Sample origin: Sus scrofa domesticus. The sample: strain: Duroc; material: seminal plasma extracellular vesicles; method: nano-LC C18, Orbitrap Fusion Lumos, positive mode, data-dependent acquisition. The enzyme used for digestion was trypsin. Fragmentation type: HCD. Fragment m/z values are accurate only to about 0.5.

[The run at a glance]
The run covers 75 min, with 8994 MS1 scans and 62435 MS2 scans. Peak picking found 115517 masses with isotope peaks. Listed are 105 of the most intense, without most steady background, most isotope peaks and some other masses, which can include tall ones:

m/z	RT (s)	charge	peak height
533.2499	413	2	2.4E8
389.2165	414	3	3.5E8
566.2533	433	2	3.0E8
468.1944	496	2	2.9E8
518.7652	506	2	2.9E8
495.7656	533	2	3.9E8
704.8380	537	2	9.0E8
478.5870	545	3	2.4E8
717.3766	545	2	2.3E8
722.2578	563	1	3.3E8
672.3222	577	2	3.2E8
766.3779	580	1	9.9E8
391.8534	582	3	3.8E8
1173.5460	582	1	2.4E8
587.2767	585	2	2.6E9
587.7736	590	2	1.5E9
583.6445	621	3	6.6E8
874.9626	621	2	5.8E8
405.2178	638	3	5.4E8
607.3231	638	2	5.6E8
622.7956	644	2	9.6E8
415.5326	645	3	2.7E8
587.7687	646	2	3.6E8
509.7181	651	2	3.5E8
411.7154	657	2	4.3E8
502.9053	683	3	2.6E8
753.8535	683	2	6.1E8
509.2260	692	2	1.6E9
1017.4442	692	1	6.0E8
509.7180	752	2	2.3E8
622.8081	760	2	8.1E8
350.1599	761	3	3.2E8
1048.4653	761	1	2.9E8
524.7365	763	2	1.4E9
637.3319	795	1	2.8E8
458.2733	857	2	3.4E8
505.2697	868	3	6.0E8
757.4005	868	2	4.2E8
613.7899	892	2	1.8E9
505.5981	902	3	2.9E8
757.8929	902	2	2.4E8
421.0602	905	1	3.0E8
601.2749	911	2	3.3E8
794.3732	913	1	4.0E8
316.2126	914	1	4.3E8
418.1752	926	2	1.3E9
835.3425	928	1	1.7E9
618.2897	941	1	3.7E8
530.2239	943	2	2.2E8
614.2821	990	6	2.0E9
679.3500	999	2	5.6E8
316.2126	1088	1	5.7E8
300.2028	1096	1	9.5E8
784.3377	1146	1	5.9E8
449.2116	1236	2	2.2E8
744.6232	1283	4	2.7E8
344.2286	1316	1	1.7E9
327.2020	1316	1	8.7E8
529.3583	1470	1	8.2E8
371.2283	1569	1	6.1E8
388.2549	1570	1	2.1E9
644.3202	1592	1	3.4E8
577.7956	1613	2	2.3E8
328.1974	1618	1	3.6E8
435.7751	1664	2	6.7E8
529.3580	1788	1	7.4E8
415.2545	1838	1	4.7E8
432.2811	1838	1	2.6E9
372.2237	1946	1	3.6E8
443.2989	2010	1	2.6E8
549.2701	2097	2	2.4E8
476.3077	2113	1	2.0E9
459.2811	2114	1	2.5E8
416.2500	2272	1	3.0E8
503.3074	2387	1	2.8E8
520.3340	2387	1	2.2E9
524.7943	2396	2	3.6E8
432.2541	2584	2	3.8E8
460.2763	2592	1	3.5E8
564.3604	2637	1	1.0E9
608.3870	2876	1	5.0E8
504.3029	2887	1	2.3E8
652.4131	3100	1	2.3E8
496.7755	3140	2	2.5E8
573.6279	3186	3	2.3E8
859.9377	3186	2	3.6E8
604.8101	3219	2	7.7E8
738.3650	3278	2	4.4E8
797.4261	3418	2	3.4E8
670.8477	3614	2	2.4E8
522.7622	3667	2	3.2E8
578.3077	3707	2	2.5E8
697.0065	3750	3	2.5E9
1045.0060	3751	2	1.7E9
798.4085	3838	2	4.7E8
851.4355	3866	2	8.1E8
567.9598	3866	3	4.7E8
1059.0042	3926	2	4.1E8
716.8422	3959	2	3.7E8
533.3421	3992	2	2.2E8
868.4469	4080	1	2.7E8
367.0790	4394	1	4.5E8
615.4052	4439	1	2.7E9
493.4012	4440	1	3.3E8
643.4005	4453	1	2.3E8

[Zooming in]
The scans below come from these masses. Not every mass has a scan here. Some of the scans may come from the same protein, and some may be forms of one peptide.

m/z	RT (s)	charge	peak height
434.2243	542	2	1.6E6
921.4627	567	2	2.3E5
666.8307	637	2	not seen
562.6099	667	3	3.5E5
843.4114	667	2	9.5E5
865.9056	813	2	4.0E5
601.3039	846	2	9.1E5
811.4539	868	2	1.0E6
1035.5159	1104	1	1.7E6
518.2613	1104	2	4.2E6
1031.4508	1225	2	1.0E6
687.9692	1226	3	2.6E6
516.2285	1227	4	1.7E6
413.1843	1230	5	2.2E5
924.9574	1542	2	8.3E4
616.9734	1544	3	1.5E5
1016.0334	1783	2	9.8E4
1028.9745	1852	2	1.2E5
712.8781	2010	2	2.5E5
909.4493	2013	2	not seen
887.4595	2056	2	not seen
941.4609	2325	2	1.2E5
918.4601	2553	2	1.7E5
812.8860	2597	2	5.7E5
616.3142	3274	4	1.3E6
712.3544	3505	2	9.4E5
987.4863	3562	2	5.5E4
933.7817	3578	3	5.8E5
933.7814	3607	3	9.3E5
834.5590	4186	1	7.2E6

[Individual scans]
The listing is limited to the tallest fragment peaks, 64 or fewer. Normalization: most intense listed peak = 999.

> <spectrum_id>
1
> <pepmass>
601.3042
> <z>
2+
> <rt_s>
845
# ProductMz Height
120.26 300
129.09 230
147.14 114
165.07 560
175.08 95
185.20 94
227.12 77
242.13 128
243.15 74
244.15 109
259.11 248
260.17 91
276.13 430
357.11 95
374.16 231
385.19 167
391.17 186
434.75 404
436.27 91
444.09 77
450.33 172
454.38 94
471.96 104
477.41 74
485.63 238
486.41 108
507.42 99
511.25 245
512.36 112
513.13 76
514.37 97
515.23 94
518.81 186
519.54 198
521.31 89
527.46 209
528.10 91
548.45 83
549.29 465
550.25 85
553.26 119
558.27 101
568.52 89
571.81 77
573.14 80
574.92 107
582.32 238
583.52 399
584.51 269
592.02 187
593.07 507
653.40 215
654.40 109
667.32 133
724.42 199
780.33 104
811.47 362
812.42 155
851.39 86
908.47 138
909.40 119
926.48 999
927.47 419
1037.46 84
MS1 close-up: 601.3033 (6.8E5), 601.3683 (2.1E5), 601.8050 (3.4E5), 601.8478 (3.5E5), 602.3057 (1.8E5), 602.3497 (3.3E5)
Sequence: FQDSAAAHNLK
Match confidence: very strong, 99%
Other contenders: nothing close
Protein: Mucin-1 (A0A8D1QS95)
Peaks accounted for:
129.09 y1-H2O
147.14 y1
242.13 y2-H2O
259.11 b2-NH3
260.17 y2
276.13 b2
374.16 b3-NH3 or y3
391.17 b3
511.25 y4
512.36 y4 iso1
549.29 b5
550.25 b5 iso1
582.32 y5
653.40 y6
654.40 y6 iso1
724.42 y7
811.47 y8
812.42 y8 iso1
908.47 y9-H2O
926.48 y9
927.47 y9 iso1
1037.46 b10-H2O

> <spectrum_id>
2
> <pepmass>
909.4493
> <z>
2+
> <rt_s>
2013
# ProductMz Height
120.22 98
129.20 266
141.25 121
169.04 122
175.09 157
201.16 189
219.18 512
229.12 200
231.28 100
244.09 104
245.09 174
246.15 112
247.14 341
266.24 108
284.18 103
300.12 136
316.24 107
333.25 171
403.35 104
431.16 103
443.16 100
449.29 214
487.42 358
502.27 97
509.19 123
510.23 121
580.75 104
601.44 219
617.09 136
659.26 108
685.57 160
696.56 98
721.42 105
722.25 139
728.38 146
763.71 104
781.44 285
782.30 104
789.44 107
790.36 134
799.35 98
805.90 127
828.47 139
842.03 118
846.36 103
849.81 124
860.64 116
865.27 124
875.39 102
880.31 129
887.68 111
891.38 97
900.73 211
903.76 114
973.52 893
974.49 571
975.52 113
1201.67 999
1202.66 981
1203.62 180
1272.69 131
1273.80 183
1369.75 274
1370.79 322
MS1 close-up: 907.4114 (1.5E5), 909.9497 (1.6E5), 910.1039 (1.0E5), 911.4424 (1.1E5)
Sequence: FVSDPAPMPSSQAAVSAR
Match confidence: very strong, 99%
Other contenders: nothing close
Protein: Syntaxin-binding protein 1 (A0A480K7E6)
Peaks accounted for:
175.09 y1
219.18 a2
229.12 b2-H2O or y2-NH3
247.14 b2
316.24 b3-H2O or y3-NH3
333.25 y3
431.16 b4-H2O
449.29 b4
487.42 y10(2+)
601.44 y12(2+)
685.57 y14(2+)
789.44 y8
900.73 precursor-H2O(2+)
973.52 y10
974.49 y10 iso1
1201.67 y12
1272.69 y13
1369.75 y14

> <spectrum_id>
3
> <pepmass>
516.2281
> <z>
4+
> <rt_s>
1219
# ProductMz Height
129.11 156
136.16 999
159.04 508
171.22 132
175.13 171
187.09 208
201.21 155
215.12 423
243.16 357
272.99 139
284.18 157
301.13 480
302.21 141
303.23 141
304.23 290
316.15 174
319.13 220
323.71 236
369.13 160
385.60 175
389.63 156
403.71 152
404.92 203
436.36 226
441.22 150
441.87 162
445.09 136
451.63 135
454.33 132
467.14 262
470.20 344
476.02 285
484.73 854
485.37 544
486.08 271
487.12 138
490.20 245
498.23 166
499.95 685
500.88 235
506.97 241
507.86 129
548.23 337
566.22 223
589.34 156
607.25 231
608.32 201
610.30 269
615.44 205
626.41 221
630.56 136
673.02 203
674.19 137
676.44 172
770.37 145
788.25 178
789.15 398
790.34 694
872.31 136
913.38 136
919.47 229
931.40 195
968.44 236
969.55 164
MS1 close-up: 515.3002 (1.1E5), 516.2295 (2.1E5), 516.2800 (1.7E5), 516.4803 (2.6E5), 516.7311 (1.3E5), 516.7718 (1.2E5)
Sequence: DAYHPMSEYPTYHTHGR
Match confidence: very strong, 99%
Other contenders: nothing close
Protein: Mucin-1 (A0A8D1QS95)
Peaks accounted for:
136.16 Y immonium
159.04 a2
175.13 y1
187.09 b2
215.12 y2-NH3
304.23 y5(2+)
323.71 y8(3+)
369.13 y3
436.36 y7(2+)
470.20 y4
484.73 y8(2+)
566.22 y9(2+) or b5-H2O
589.34 y5-H2O
607.25 y5
770.37 y6
931.40 b8
968.44 y8
969.55 y8 iso1

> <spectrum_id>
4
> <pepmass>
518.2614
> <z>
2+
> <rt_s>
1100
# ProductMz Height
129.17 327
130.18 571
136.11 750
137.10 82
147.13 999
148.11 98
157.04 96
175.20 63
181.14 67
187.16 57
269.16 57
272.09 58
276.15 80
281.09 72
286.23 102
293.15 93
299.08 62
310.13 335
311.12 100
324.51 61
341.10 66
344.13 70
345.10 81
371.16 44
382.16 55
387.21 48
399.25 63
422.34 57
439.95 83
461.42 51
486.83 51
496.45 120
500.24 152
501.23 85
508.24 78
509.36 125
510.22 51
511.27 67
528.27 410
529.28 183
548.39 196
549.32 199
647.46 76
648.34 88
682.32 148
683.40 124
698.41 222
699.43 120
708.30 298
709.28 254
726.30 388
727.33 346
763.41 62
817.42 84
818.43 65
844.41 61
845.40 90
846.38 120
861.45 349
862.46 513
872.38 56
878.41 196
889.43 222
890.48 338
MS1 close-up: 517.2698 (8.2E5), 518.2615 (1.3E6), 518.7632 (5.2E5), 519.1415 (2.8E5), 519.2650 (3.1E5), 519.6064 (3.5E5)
Sequence: ERLEPTYQ
Match confidence: strong, 85%
Other contenders: RELEPTYQ, very weak, 10%
Protein: Syntaxin-binding protein 1 (A0A480K7E6)
Fragments explained for the leading candidate:
136.11 Y immonium
147.13 y1
269.16 b2-NH3
286.23 b2
293.15 y2-NH3
310.13 y2
371.16 a3
382.16 b3-NH3
399.25 b3
500.24 a4
508.24 y4
509.36 precursor-H2O(2+)
511.27 b4-NH3
528.27 b4
529.28 b4 iso1
698.41 a6
708.30 b6-H2O
726.30 b6
872.38 b7-NH3
889.43 b7

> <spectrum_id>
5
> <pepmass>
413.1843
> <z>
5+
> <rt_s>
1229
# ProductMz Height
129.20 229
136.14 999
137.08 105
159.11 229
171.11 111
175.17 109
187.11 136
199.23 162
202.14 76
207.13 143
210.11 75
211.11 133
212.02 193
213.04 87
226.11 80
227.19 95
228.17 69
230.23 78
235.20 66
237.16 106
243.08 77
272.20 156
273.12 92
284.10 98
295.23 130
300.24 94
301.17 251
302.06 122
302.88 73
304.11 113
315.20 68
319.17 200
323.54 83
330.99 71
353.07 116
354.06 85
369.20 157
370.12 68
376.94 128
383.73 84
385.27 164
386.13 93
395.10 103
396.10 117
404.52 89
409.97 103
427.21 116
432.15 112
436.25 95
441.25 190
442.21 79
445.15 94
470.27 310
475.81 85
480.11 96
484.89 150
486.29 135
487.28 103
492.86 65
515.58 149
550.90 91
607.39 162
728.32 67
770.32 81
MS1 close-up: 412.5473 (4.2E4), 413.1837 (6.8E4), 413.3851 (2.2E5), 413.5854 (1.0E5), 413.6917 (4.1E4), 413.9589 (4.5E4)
Same neutral mass as scan 3, at another charge and at about the same time. Recurring here: scan 3's b2, y1, y3, y4, y5, y6 and y8(2+).
Sequence: DAYHPMSEYPTYHTHGR
Match confidence: very strong, 99%
Other contenders: nothing close
Protein: Mucin-1 (A0A8D1QS95)
Peaks accounted for:
136.14 Y immonium
159.11 a2
175.17 y1
187.11 b2
369.20 y3
470.27 y4
484.89 y8(2+)
607.39 y5
728.32 b12(2+)
770.32 y6

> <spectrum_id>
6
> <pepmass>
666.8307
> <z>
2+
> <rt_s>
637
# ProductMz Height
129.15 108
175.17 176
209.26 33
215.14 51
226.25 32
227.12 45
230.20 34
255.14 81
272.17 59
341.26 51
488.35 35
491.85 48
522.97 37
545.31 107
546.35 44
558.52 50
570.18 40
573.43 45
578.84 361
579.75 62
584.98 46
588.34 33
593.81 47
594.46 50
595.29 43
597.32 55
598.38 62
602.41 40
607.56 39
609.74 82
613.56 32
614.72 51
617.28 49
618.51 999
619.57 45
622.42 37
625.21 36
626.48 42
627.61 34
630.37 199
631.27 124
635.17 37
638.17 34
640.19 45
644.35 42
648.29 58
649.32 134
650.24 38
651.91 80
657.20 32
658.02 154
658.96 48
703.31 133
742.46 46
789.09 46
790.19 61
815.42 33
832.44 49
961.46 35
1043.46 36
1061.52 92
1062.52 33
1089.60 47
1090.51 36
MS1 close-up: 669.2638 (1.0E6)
Sequence: SRQESDASISPR
Match confidence: very strong, 99%
Other contenders: nothing close
Protein: CRACD like (CRACDL, A0A4X1W388)
Peaks accounted for:
175.17 y1
226.25 b2-H2O
227.12 b2-NH3
255.14 y2-NH3
272.17 y2
341.26 y3-H2O
545.31 y10(2+)
570.18 b5-H2O
588.34 b5
630.37 y6
658.02 precursor-H2O(2+)
703.31 b6
815.42 y8-NH3
832.44 y8
961.46 y9
1043.46 b10-H2O
1061.52 b10
1062.52 b10 iso1
1089.60 y10
1090.51 y10 iso1

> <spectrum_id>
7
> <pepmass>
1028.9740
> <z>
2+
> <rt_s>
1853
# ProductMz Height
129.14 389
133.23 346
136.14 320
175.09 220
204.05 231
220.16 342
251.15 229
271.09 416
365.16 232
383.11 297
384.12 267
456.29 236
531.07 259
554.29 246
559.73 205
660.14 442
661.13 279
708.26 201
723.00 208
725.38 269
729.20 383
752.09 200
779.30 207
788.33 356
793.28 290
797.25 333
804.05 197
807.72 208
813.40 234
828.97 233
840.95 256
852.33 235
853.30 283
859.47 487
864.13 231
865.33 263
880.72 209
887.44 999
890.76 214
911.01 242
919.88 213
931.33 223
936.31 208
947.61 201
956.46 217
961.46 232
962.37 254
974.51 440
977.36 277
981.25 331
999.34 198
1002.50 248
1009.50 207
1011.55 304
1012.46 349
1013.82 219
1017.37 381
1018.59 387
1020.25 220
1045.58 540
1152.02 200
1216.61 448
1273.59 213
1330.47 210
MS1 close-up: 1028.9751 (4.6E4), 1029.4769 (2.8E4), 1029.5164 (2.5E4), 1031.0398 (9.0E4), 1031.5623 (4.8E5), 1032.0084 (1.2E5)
Sequence: RNPYEQVSAGNGGGSLSYSN
Match confidence: very strong, 99%
Other contenders: nothing close
Protein: Mucin-1 (A0A8D1QS95)
Peaks accounted for:
129.14 a1
133.23 y1
136.14 Y immonium
220.16 y2
271.09 b2
365.16 y3-H2O
383.11 y3
531.07 b4
660.14 b5
788.33 b6
859.47 a7
887.44 b7
956.46 b8-H2O
974.51 b8
1012.46 y11
1020.25 precursor-H2O(2+)
1045.58 b9
1216.61 b11
1273.59 b12
1330.47 b13

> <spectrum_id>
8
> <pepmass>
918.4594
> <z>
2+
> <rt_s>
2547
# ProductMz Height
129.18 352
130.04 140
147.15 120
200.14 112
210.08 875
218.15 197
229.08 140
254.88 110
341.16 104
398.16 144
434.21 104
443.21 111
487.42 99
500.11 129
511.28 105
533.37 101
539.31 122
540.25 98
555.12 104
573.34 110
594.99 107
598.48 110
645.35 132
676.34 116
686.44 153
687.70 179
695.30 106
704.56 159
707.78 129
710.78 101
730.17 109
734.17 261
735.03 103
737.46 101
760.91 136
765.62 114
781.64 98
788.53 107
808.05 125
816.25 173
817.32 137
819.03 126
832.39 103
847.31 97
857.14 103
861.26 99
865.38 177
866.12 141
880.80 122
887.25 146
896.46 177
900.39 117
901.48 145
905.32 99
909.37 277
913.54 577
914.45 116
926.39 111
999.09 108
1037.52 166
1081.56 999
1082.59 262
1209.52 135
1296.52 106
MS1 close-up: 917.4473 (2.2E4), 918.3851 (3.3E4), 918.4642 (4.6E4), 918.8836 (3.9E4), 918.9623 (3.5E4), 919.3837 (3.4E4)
Sequence: AAGPGADSQPAPPWVTTGR
Match confidence: very strong, 99%
Other contenders: nothing close
Protein: CRACD like (CRACDL, A0A4X1W388)
Peaks accounted for:
200.14 b3
434.21 y4
533.37 y5
816.25 y7
819.03 y16(2+)
896.46 y8-NH3
905.32 b11-H2O
909.37 precursor-H2O(2+)
913.54 y8
914.45 y8 iso1
1081.56 y10
1082.59 y10 iso1
1209.52 y11
1296.52 y12

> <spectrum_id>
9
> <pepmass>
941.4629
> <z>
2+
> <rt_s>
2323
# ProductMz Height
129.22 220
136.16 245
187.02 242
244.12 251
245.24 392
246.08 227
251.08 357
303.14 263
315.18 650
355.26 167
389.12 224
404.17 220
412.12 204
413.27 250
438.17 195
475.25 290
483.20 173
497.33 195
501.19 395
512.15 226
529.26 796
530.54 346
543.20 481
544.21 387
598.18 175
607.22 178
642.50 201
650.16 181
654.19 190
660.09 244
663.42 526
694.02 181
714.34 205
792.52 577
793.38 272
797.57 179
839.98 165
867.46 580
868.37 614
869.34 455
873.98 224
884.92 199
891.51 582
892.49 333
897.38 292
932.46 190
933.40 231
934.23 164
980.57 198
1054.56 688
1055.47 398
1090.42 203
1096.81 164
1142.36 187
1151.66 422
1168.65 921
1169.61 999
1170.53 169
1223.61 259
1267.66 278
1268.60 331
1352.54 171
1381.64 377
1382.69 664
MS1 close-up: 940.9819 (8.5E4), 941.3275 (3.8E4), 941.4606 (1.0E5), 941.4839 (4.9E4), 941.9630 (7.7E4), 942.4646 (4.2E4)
Sequence: ADQWNVNYVETSAKTR
Match confidence: very strong, 99%
Other contenders: nothing close
Protein: small monomeric GTPase (RALA, A0A8D0TBS4)
Peaks accounted for:
136.16 Y immonium
187.02 b2
315.18 b3
404.17 y3
475.25 y4
483.20 b4-H2O
501.19 b4
598.18 b5-NH3
663.42 y6
714.34 b6
792.52 y7
793.38 y7 iso1
891.51 y8
892.49 y8 iso1
932.46 precursor-H2O(2+)
1054.56 y9
1055.47 y9 iso1
1090.42 b9
1168.65 y10
1267.66 y11
1381.64 y12

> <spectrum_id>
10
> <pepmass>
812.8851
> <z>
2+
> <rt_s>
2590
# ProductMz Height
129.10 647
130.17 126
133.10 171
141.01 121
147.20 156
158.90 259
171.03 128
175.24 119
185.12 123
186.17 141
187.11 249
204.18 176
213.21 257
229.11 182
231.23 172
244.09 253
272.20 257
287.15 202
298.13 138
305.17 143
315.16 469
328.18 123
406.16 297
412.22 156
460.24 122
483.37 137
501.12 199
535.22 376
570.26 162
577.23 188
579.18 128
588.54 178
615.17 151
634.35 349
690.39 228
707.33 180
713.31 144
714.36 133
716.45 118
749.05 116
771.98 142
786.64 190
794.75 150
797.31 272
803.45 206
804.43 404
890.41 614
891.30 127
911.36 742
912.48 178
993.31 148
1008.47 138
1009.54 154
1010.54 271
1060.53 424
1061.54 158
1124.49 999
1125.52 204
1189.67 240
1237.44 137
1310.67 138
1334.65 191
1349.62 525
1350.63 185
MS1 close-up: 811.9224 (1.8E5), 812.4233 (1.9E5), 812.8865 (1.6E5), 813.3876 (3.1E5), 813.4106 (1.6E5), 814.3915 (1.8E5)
Against scan 9, this peptide measures about 257.16 Da lighter. The peaks in common include that scan's b2, b3 and b4. Shifted by that mass: that scan's y3 to 147.20 (y1 here), y6 to 406.16 (y4 here), y7 to 535.22 (y5 here), y8 to 634.35 (y6 here), y9 to 797.31 (y7 here).
Sequence: ADQWNVNYVETSAK
Match confidence: very strong, 99%
Other contenders: nothing close
Protein: small monomeric GTPase (RALA, A0A8D0TBS4)
Peaks accounted for:
129.10 y1-H2O
147.20 y1
187.11 b2
287.15 a3 or y3-H2O
298.13 b3-NH3
305.17 y3
315.16 b3
406.16 y4
501.12 b4
535.22 y5
615.17 b5
634.35 y6
797.31 y7
911.36 y8
912.48 y8 iso1
1010.54 y9
1124.49 y10
1125.52 y10 iso1
1310.67 y11

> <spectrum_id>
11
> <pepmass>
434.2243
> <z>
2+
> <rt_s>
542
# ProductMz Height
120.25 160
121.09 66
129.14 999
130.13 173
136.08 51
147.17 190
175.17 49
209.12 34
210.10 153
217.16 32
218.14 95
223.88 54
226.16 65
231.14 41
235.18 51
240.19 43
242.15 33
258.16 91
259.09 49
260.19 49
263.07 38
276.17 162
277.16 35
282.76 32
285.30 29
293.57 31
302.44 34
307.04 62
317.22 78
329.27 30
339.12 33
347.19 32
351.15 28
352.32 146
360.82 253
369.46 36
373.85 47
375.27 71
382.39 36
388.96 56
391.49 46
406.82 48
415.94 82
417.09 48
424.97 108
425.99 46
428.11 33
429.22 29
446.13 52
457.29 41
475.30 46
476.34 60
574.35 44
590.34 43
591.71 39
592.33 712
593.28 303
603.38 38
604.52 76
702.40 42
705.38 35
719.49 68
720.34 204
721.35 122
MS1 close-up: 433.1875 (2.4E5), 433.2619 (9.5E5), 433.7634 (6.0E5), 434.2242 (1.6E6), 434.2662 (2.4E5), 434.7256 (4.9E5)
Sequence: FKGC[Carbamidomethyl]VEK
Match confidence: moderate, 80%
Other contenders: nothing close
Protein: Syntaxin-binding protein 1 (A0A480K7E6), if the peptide is right
Peaks accounted for:
129.14 y1-H2O
147.17 y1
258.16 b2-H2O or y2-H2O
276.17 y2 or b2
360.82 y6(2+)
375.27 y3
475.30 b4-H2O
592.33 y5
593.28 y5 iso1
702.40 y6-H2O
720.34 y6

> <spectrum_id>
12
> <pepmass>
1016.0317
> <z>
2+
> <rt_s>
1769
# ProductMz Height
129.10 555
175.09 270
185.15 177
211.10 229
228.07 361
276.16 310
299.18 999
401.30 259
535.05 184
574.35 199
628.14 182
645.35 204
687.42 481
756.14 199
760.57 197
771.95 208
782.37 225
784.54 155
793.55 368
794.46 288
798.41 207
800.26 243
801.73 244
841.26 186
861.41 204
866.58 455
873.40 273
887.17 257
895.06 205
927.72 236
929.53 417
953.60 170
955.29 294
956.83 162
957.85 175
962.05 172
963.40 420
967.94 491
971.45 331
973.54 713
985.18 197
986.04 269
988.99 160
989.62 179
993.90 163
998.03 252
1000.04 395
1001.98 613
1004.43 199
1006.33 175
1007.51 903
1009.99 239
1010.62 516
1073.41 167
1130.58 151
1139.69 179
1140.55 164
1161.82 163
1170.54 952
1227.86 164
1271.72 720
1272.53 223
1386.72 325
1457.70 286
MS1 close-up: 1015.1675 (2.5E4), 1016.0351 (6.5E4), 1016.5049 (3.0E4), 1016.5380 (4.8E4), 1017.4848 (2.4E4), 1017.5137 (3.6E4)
Sequence: LNAFKADTPSLGEGPEKTR
Match confidence: very strong, 99%
Other contenders: nothing close
Protein: Syntaxin-binding protein 1 (A0A480K7E6)
Peaks accounted for:
175.09 y1
211.10 b2-NH3
228.07 b2
276.16 y2
299.18 b3
574.35 b5
645.35 b6
687.42 y6
784.54 y15-H2O(2+)
793.55 y15(2+)
798.41 y7-H2O
861.41 b8
873.40 y8
1073.41 y10
1130.58 a11
1170.54 y11
1271.72 y12
1272.53 y12 iso1
1386.72 y13
1457.70 y14

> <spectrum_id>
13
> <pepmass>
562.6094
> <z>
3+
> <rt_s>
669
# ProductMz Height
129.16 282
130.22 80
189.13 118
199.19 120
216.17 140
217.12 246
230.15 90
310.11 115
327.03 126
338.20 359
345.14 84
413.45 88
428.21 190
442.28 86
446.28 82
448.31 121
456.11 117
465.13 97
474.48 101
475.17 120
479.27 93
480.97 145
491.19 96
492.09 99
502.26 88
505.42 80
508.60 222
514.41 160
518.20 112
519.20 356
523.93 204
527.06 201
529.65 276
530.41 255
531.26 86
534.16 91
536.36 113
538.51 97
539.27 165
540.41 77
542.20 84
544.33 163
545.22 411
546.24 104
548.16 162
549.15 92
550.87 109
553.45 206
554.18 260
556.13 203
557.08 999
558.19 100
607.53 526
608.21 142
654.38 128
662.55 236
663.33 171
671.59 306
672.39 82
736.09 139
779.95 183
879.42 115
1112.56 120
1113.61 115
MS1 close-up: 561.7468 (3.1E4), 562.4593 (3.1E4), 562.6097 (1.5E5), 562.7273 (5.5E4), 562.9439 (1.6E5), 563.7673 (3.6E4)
Sequence: GASEQTPSQEDKPGVR
Match confidence: very strong, 99%
Other contenders: nothing close
Protein: CRACD like (CRACDL, A0A4X1W388)
Peaks accounted for:
129.16 b2
216.17 b3
345.14 b4
428.21 y4
448.31 y12(3+)
465.13 y8(2+)
491.19 y13(3+)
508.60 y9(2+) or b10(2+)
538.51 y5-H2O
607.53 y11(2+)
654.38 b7-NH3 or y6-NH3
671.59 y6 or y12(2+)
736.09 y13(2+)
1112.56 y10

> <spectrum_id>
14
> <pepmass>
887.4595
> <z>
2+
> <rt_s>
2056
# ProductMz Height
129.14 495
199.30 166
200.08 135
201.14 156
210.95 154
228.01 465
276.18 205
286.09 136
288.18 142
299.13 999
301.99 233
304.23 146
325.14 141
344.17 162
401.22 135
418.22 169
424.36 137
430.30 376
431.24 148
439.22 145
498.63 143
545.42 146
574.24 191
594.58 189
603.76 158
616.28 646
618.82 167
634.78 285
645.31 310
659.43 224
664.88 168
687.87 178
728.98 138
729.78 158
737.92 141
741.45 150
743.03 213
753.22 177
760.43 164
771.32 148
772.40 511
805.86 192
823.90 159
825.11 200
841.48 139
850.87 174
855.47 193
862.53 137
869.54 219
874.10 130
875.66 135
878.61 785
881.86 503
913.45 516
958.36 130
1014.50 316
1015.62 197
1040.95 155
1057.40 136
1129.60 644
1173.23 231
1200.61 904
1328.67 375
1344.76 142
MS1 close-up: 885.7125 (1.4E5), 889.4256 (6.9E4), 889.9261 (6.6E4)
Against scan 12, this peptide measures about 257.14 Da lighter. Shared peaks include that scan's b2, b3, b5 and b6. Shifted by that mass: that scan's y6 to 430.30 (y4 here), y8 to 616.28 (y6 here), y11 to 913.45 (y9 here), y12 to 1014.50 (y10 here), y13 to 1129.60 (y11 here).
Sequence: LNAFKADTPSLGEGPEK
Match confidence: very strong, 99%
Other contenders: nothing close
Protein: Syntaxin-binding protein 1 (A0A480K7E6)
Peaks accounted for:
129.14 y1-H2O
228.01 b2
276.18 y2
299.13 b3
418.22 a4
430.30 y4
431.24 y4 iso1
574.24 b5
616.28 y6
645.31 b6
664.88 y13(2+)
760.43 b7
878.61 precursor-H2O(2+)
913.45 y9
958.36 b9
1014.50 y10
1015.62 y10 iso1
1129.60 y11
1200.61 y12
1328.67 y13
1344.76 b13

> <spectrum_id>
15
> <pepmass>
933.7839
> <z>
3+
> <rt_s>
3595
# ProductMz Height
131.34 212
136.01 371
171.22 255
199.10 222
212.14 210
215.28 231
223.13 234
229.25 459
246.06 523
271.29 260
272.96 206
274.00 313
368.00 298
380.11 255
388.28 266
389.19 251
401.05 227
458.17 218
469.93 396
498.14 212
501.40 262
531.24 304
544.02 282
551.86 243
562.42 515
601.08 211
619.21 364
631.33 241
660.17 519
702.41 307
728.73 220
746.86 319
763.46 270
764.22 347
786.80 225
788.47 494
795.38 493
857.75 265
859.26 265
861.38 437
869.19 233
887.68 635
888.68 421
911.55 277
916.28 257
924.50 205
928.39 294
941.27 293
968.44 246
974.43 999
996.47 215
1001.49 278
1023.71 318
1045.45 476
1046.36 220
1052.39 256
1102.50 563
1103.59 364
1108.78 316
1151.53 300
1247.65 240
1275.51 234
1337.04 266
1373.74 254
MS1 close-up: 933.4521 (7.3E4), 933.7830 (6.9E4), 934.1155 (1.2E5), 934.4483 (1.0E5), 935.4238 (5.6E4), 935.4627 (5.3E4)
Sequence: RNPYEQVSAGN[Deamidated]GGGSLSYSNLAATSANL
Match confidence: weak, 40%
Other contenders: RNPYEQVSAGNGGGSLSYSNLAATSANL with an M+1 precursor, very weak, 30%; RNPYEQVSAGNGGGSLSYSN[Deamidated]LAATSANL, very weak, 15%
Protein: Mucin-1 (A0A8D1QS95)
Fragments explained for the leading candidate:
136.01 Y immonium
246.06 y2
531.24 b4
551.86 b10(2+)
660.17 b5
788.47 b6
974.43 b8
1045.45 b9
1046.36 b9 iso1
1102.50 b10
1103.59 b10 iso1

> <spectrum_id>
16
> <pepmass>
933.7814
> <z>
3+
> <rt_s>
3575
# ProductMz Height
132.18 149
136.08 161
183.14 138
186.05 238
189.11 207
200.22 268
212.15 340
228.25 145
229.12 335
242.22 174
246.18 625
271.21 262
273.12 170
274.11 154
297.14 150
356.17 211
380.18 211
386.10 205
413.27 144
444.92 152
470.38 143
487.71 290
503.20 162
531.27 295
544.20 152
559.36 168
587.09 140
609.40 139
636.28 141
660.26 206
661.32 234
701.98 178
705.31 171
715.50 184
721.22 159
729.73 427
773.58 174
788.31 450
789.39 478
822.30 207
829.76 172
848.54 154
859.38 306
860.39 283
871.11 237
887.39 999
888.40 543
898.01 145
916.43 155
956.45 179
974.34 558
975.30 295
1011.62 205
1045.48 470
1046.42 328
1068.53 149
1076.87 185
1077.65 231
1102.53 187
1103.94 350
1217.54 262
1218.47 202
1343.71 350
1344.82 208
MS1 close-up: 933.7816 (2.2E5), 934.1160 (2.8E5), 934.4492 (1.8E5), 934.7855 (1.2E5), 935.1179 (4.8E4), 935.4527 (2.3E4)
Against scan 7, the neutral mass is about 742.39 Da heavier. Recurring here: scan 7's b2, b4, b5, b6, b7, b8 and b9.
Sequence: RNPYEQVSAGN[Deamidated]GGGSLSYSNLAATSANL
Match confidence: strong, 85%
Other contenders: nothing close
Protein: Mucin-1 (A0A8D1QS95)
Peaks accounted for:
132.18 y1
136.08 Y immonium
229.12 y2-NH3
246.18 y2
271.21 b2
487.71 b8(2+)
531.27 b4
609.40 b11(2+)
660.26 b5
788.31 b6
859.38 a7
887.39 b7
888.40 b7 iso1
956.45 b8-H2O
974.34 b8
975.30 b8 iso1
1011.62 b20-H2O(2+)
1045.48 b9
1046.42 b9 iso1
1076.87 b21(2+)
1102.53 b10
1217.54 b11
1218.47 b11 iso1

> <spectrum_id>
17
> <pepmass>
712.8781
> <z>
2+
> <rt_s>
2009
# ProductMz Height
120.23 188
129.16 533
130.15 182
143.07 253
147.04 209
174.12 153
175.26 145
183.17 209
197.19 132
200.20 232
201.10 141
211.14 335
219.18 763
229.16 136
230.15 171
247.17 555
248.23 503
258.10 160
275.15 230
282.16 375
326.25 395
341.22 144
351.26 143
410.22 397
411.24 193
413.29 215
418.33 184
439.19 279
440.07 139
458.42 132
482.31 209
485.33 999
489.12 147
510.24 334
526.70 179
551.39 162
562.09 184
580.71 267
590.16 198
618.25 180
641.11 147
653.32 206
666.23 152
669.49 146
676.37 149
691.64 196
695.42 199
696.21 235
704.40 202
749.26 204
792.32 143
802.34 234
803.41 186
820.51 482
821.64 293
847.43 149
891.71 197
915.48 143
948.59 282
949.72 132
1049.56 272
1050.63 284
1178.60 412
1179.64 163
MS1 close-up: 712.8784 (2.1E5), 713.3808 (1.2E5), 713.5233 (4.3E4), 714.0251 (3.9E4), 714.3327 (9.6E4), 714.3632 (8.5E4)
Sequence: FVETKAMEQLTK
Match confidence: very strong, 99%
Other contenders: nothing close
Protein: 1-phosphatidylinositol 4,5-bisphosphate phosphodiesterase (PLCB3, F1RQ08)
Peaks accounted for:
129.16 y1-H2O
147.04 y1
219.18 a2
229.16 b2-H2O
230.15 y2-H2O or b2-NH3
247.17 b2
248.23 y2
618.25 y5
676.37 b6
820.51 y7
821.64 y7 iso1
948.59 y8
949.72 y8 iso1
1049.56 y9
1178.60 y10
1179.64 y10 iso1

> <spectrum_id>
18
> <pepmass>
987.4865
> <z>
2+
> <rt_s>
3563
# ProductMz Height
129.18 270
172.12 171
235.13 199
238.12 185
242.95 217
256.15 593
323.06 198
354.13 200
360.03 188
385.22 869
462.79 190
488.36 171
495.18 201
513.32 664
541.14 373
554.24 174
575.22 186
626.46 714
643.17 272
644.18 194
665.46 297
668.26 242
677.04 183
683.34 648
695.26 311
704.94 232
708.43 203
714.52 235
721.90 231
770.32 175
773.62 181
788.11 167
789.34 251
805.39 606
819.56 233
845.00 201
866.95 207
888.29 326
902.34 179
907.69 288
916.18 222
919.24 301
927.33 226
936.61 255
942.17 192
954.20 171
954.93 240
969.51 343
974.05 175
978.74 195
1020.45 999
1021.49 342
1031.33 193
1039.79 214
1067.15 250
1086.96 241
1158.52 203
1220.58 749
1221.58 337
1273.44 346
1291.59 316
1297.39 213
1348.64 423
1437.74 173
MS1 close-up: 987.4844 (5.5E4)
Sequence: [Formyl]-NLEQLGATVTNPGGSGTSSR
Match confidence: strong, 90%
Other contenders: nothing close
Protein: Syntaxin-binding protein 1 (A0A480K7E6)
Peaks accounted for:
238.12 b2-H2O
256.15 b2
385.22 b3
495.18 b4-H2O
513.32 b4
626.46 b5
683.34 b6
708.43 y8
805.39 y9
919.24 y10
936.61 b9-H2O
978.74 precursor-H2O(2+)
1020.45 y11
1021.49 y11 iso1
1220.58 y13
1221.58 y13 iso1
1291.59 y14
1348.64 y15

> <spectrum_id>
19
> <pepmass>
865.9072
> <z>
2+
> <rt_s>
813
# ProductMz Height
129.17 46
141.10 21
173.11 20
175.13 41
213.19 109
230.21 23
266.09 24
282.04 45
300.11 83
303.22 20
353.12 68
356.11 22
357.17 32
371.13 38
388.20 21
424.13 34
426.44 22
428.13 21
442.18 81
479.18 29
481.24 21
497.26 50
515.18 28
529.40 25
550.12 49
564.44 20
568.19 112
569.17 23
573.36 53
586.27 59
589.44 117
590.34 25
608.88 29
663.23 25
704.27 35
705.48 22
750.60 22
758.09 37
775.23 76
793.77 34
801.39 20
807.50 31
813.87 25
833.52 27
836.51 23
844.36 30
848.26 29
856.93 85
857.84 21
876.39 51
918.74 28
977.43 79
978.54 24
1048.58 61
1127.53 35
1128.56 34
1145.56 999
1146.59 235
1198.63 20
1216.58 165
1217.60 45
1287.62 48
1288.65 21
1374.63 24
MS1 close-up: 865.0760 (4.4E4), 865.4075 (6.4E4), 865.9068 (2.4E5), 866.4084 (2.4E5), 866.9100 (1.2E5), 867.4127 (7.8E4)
Sequence: GSPDSAAPATTADSGQAAR
Match confidence: very strong, 99%
Other contenders: nothing close
Protein: CRACD like (CRACDL, A0A4X1W388)
Peaks accounted for:
175.13 y1
300.11 y3-NH3
357.17 b4
428.13 y4-NH3
497.26 b6-H2O
515.18 b6
568.19 b7-H2O
569.17 b7-H2O iso1
573.36 y12(2+)
586.27 b7
589.44 y6
590.34 y6 iso1
608.88 y13(2+)
704.27 y7
775.23 y8
856.93 precursor-H2O(2+)
876.39 y9
977.43 y10
978.54 y10 iso1
1048.58 y11
1127.53 y12-H2O
1145.56 y12
1146.59 y12 iso1
1198.63 y13-H2O
1216.58 y13
1217.60 y13 iso1
1287.62 y14
1288.65 y14 iso1
1374.63 y15

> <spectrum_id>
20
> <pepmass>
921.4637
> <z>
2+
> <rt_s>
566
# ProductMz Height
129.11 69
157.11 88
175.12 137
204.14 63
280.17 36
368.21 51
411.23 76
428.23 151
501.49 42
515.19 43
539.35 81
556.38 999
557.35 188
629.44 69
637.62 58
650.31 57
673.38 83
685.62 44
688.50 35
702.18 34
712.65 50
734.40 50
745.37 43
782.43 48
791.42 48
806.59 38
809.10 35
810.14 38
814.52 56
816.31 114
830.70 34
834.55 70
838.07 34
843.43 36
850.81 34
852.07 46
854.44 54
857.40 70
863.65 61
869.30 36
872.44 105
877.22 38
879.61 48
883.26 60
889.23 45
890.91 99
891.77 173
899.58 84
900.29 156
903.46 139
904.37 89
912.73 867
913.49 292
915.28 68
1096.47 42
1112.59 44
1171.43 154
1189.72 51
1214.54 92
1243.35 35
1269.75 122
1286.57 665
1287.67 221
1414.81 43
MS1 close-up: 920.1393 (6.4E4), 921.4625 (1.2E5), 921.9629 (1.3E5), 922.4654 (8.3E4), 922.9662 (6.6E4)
Sequence: RGASEQTPSQEDKPGVR
Match confidence: very strong, 99%
Other contenders: nothing close
Protein: CRACD like (CRACDL, A0A4X1W388)
Peaks accounted for:
129.11 a1
157.11 y1-H2O
175.12 y1
411.23 y4-NH3
428.23 y4
539.35 y5-NH3
556.38 y5
557.35 y5 iso1
629.44 b6
782.43 y7-H2O
843.43 y16(2+)
912.73 precursor-H2O(2+)
1112.59 y10
1171.43 b11
1286.57 b12
1287.67 b12 iso1

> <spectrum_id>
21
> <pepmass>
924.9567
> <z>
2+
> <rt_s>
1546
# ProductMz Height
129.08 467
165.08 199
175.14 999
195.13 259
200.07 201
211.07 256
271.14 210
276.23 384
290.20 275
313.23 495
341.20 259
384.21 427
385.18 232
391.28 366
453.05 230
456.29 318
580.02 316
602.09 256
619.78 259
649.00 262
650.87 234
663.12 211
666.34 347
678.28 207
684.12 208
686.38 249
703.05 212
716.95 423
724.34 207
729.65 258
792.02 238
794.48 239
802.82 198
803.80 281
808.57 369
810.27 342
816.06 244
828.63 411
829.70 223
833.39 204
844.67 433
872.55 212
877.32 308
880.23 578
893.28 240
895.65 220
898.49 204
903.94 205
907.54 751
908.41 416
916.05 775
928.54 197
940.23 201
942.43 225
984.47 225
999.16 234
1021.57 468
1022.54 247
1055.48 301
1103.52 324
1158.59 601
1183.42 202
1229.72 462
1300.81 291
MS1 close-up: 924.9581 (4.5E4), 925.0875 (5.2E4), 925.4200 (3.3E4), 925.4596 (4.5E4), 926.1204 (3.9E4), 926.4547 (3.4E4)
Relative to scan 1, this peptide measures about 647.30 Da heavier. The peaks in common include that scan's b2 and b3. Shifted by that mass: that scan's y1 to 794.48 (y6 here), y2 to 907.54 (y7 here), y4 to 1158.59 (y9 here), y5 to 1229.72 (y10 here), y6 to 1300.81 (y11 here).
Sequence: FQDSAAAHNLKTQFDR
Match confidence: very strong, 99%
Other contenders: nothing close
Protein: Mucin-1 (A0A8D1QS95)
Peaks accounted for:
175.14 y1
276.23 b2
290.20 y2
391.28 b3
580.02 y9(2+)
650.87 y11(2+)
666.34 y5
686.38 y12(2+)
794.48 y6
907.54 y7
908.41 y7 iso1
916.05 precursor-H2O(2+)
942.43 b9
1021.57 y8
1022.54 y8 iso1
1055.48 b10
1158.59 y9
1229.72 y10
1300.81 y11

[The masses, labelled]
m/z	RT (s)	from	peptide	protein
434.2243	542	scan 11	FKGC[Carbamidomethyl]VEK (uncertain)	Syntaxin-binding protein 1 (A0A480K7E6), if the peptide is right
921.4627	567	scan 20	RGASEQTPSQEDKPGVR	CRACDL
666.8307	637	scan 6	SRQESDASISPR	CRACDL
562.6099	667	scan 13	GASEQTPSQEDKPGVR	CRACDL
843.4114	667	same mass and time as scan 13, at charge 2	GASEQTPSQEDKPGVR	CRACDL
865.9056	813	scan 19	GSPDSAAPATTADSGQAAR	CRACDL
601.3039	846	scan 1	FQDSAAAHNLK	Mucin-1 (A0A8D1QS95)
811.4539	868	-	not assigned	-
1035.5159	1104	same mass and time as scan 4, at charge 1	ERLEPTYQ	Syntaxin-binding protein 1 (A0A480K7E6)
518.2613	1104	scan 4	ERLEPTYQ	Syntaxin-binding protein 1 (A0A480K7E6)
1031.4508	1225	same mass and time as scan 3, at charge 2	DAYHPMSEYPTYHTHGR	Mucin-1 (A0A8D1QS95)
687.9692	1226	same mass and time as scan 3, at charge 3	DAYHPMSEYPTYHTHGR	Mucin-1 (A0A8D1QS95)
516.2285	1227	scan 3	DAYHPMSEYPTYHTHGR	Mucin-1 (A0A8D1QS95)
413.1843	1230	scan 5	DAYHPMSEYPTYHTHGR	Mucin-1 (A0A8D1QS95)
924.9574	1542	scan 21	FQDSAAAHNLKTQFDR	Mucin-1 (A0A8D1QS95)
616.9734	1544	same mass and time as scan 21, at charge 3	FQDSAAAHNLKTQFDR	Mucin-1 (A0A8D1QS95)
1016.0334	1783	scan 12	LNAFKADTPSLGEGPEKTR	Syntaxin-binding protein 1 (A0A480K7E6)
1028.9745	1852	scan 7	RNPYEQVSAGNGGGSLSYSN	Mucin-1 (A0A8D1QS95)
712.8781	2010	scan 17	FVETKAMEQLTK	PLCB3
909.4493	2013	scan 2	FVSDPAPMPSSQAAVSAR	Syntaxin-binding protein 1 (A0A480K7E6)
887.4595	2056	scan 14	LNAFKADTPSLGEGPEK	Syntaxin-binding protein 1 (A0A480K7E6)
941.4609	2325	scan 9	ADQWNVNYVETSAKTR	RALA
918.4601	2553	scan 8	AAGPGADSQPAPPWVTTGR	CRACDL
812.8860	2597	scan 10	ADQWNVNYVETSAK	RALA
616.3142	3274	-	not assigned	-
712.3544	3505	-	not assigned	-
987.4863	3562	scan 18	[Formyl]-NLEQLGATVTNPGGSGTSSR	Syntaxin-binding protein 1 (A0A480K7E6)
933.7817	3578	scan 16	RNPYEQVSAGN[Deamidated]GGGSLSYSNLAATSANL	Mucin-1 (A0A8D1QS95)
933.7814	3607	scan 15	RNPYEQVSAGN[Deamidated]GGGSLSYSNLAATSANL (uncertain)	Mucin-1 (A0A8D1QS95)
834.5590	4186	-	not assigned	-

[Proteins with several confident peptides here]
- Scans 1, 3, 5, 7, 15, 16 and 21: 5 peptides of Mucin-1 (A0A8D1QS95). These scans cover residues 708-723, 800-816 and 825-852 of its 852 residues.
- Scans 2, 4, 12, 14 and 18: 5 peptides of Syntaxin-binding protein 1 (A0A480K7E6). These scans cover residues 224-242, 455-474, 479-486 and 513-530 of its 608 residues. Scan 11 may belong here too.
- Scans 6, 8, 13, 19 and 20: 5 peptides of CRACD like (CRACDL, A0A4X1W388). These scans cover residues 225-236, 649-667, 813-831 and 835-851 of its 963 residues.
- Scans 9 and 10: 2 peptides of small monomeric GTPase (RALA, A0A8D0TBS4). These scans cover residues 146-161 of its 206 residues.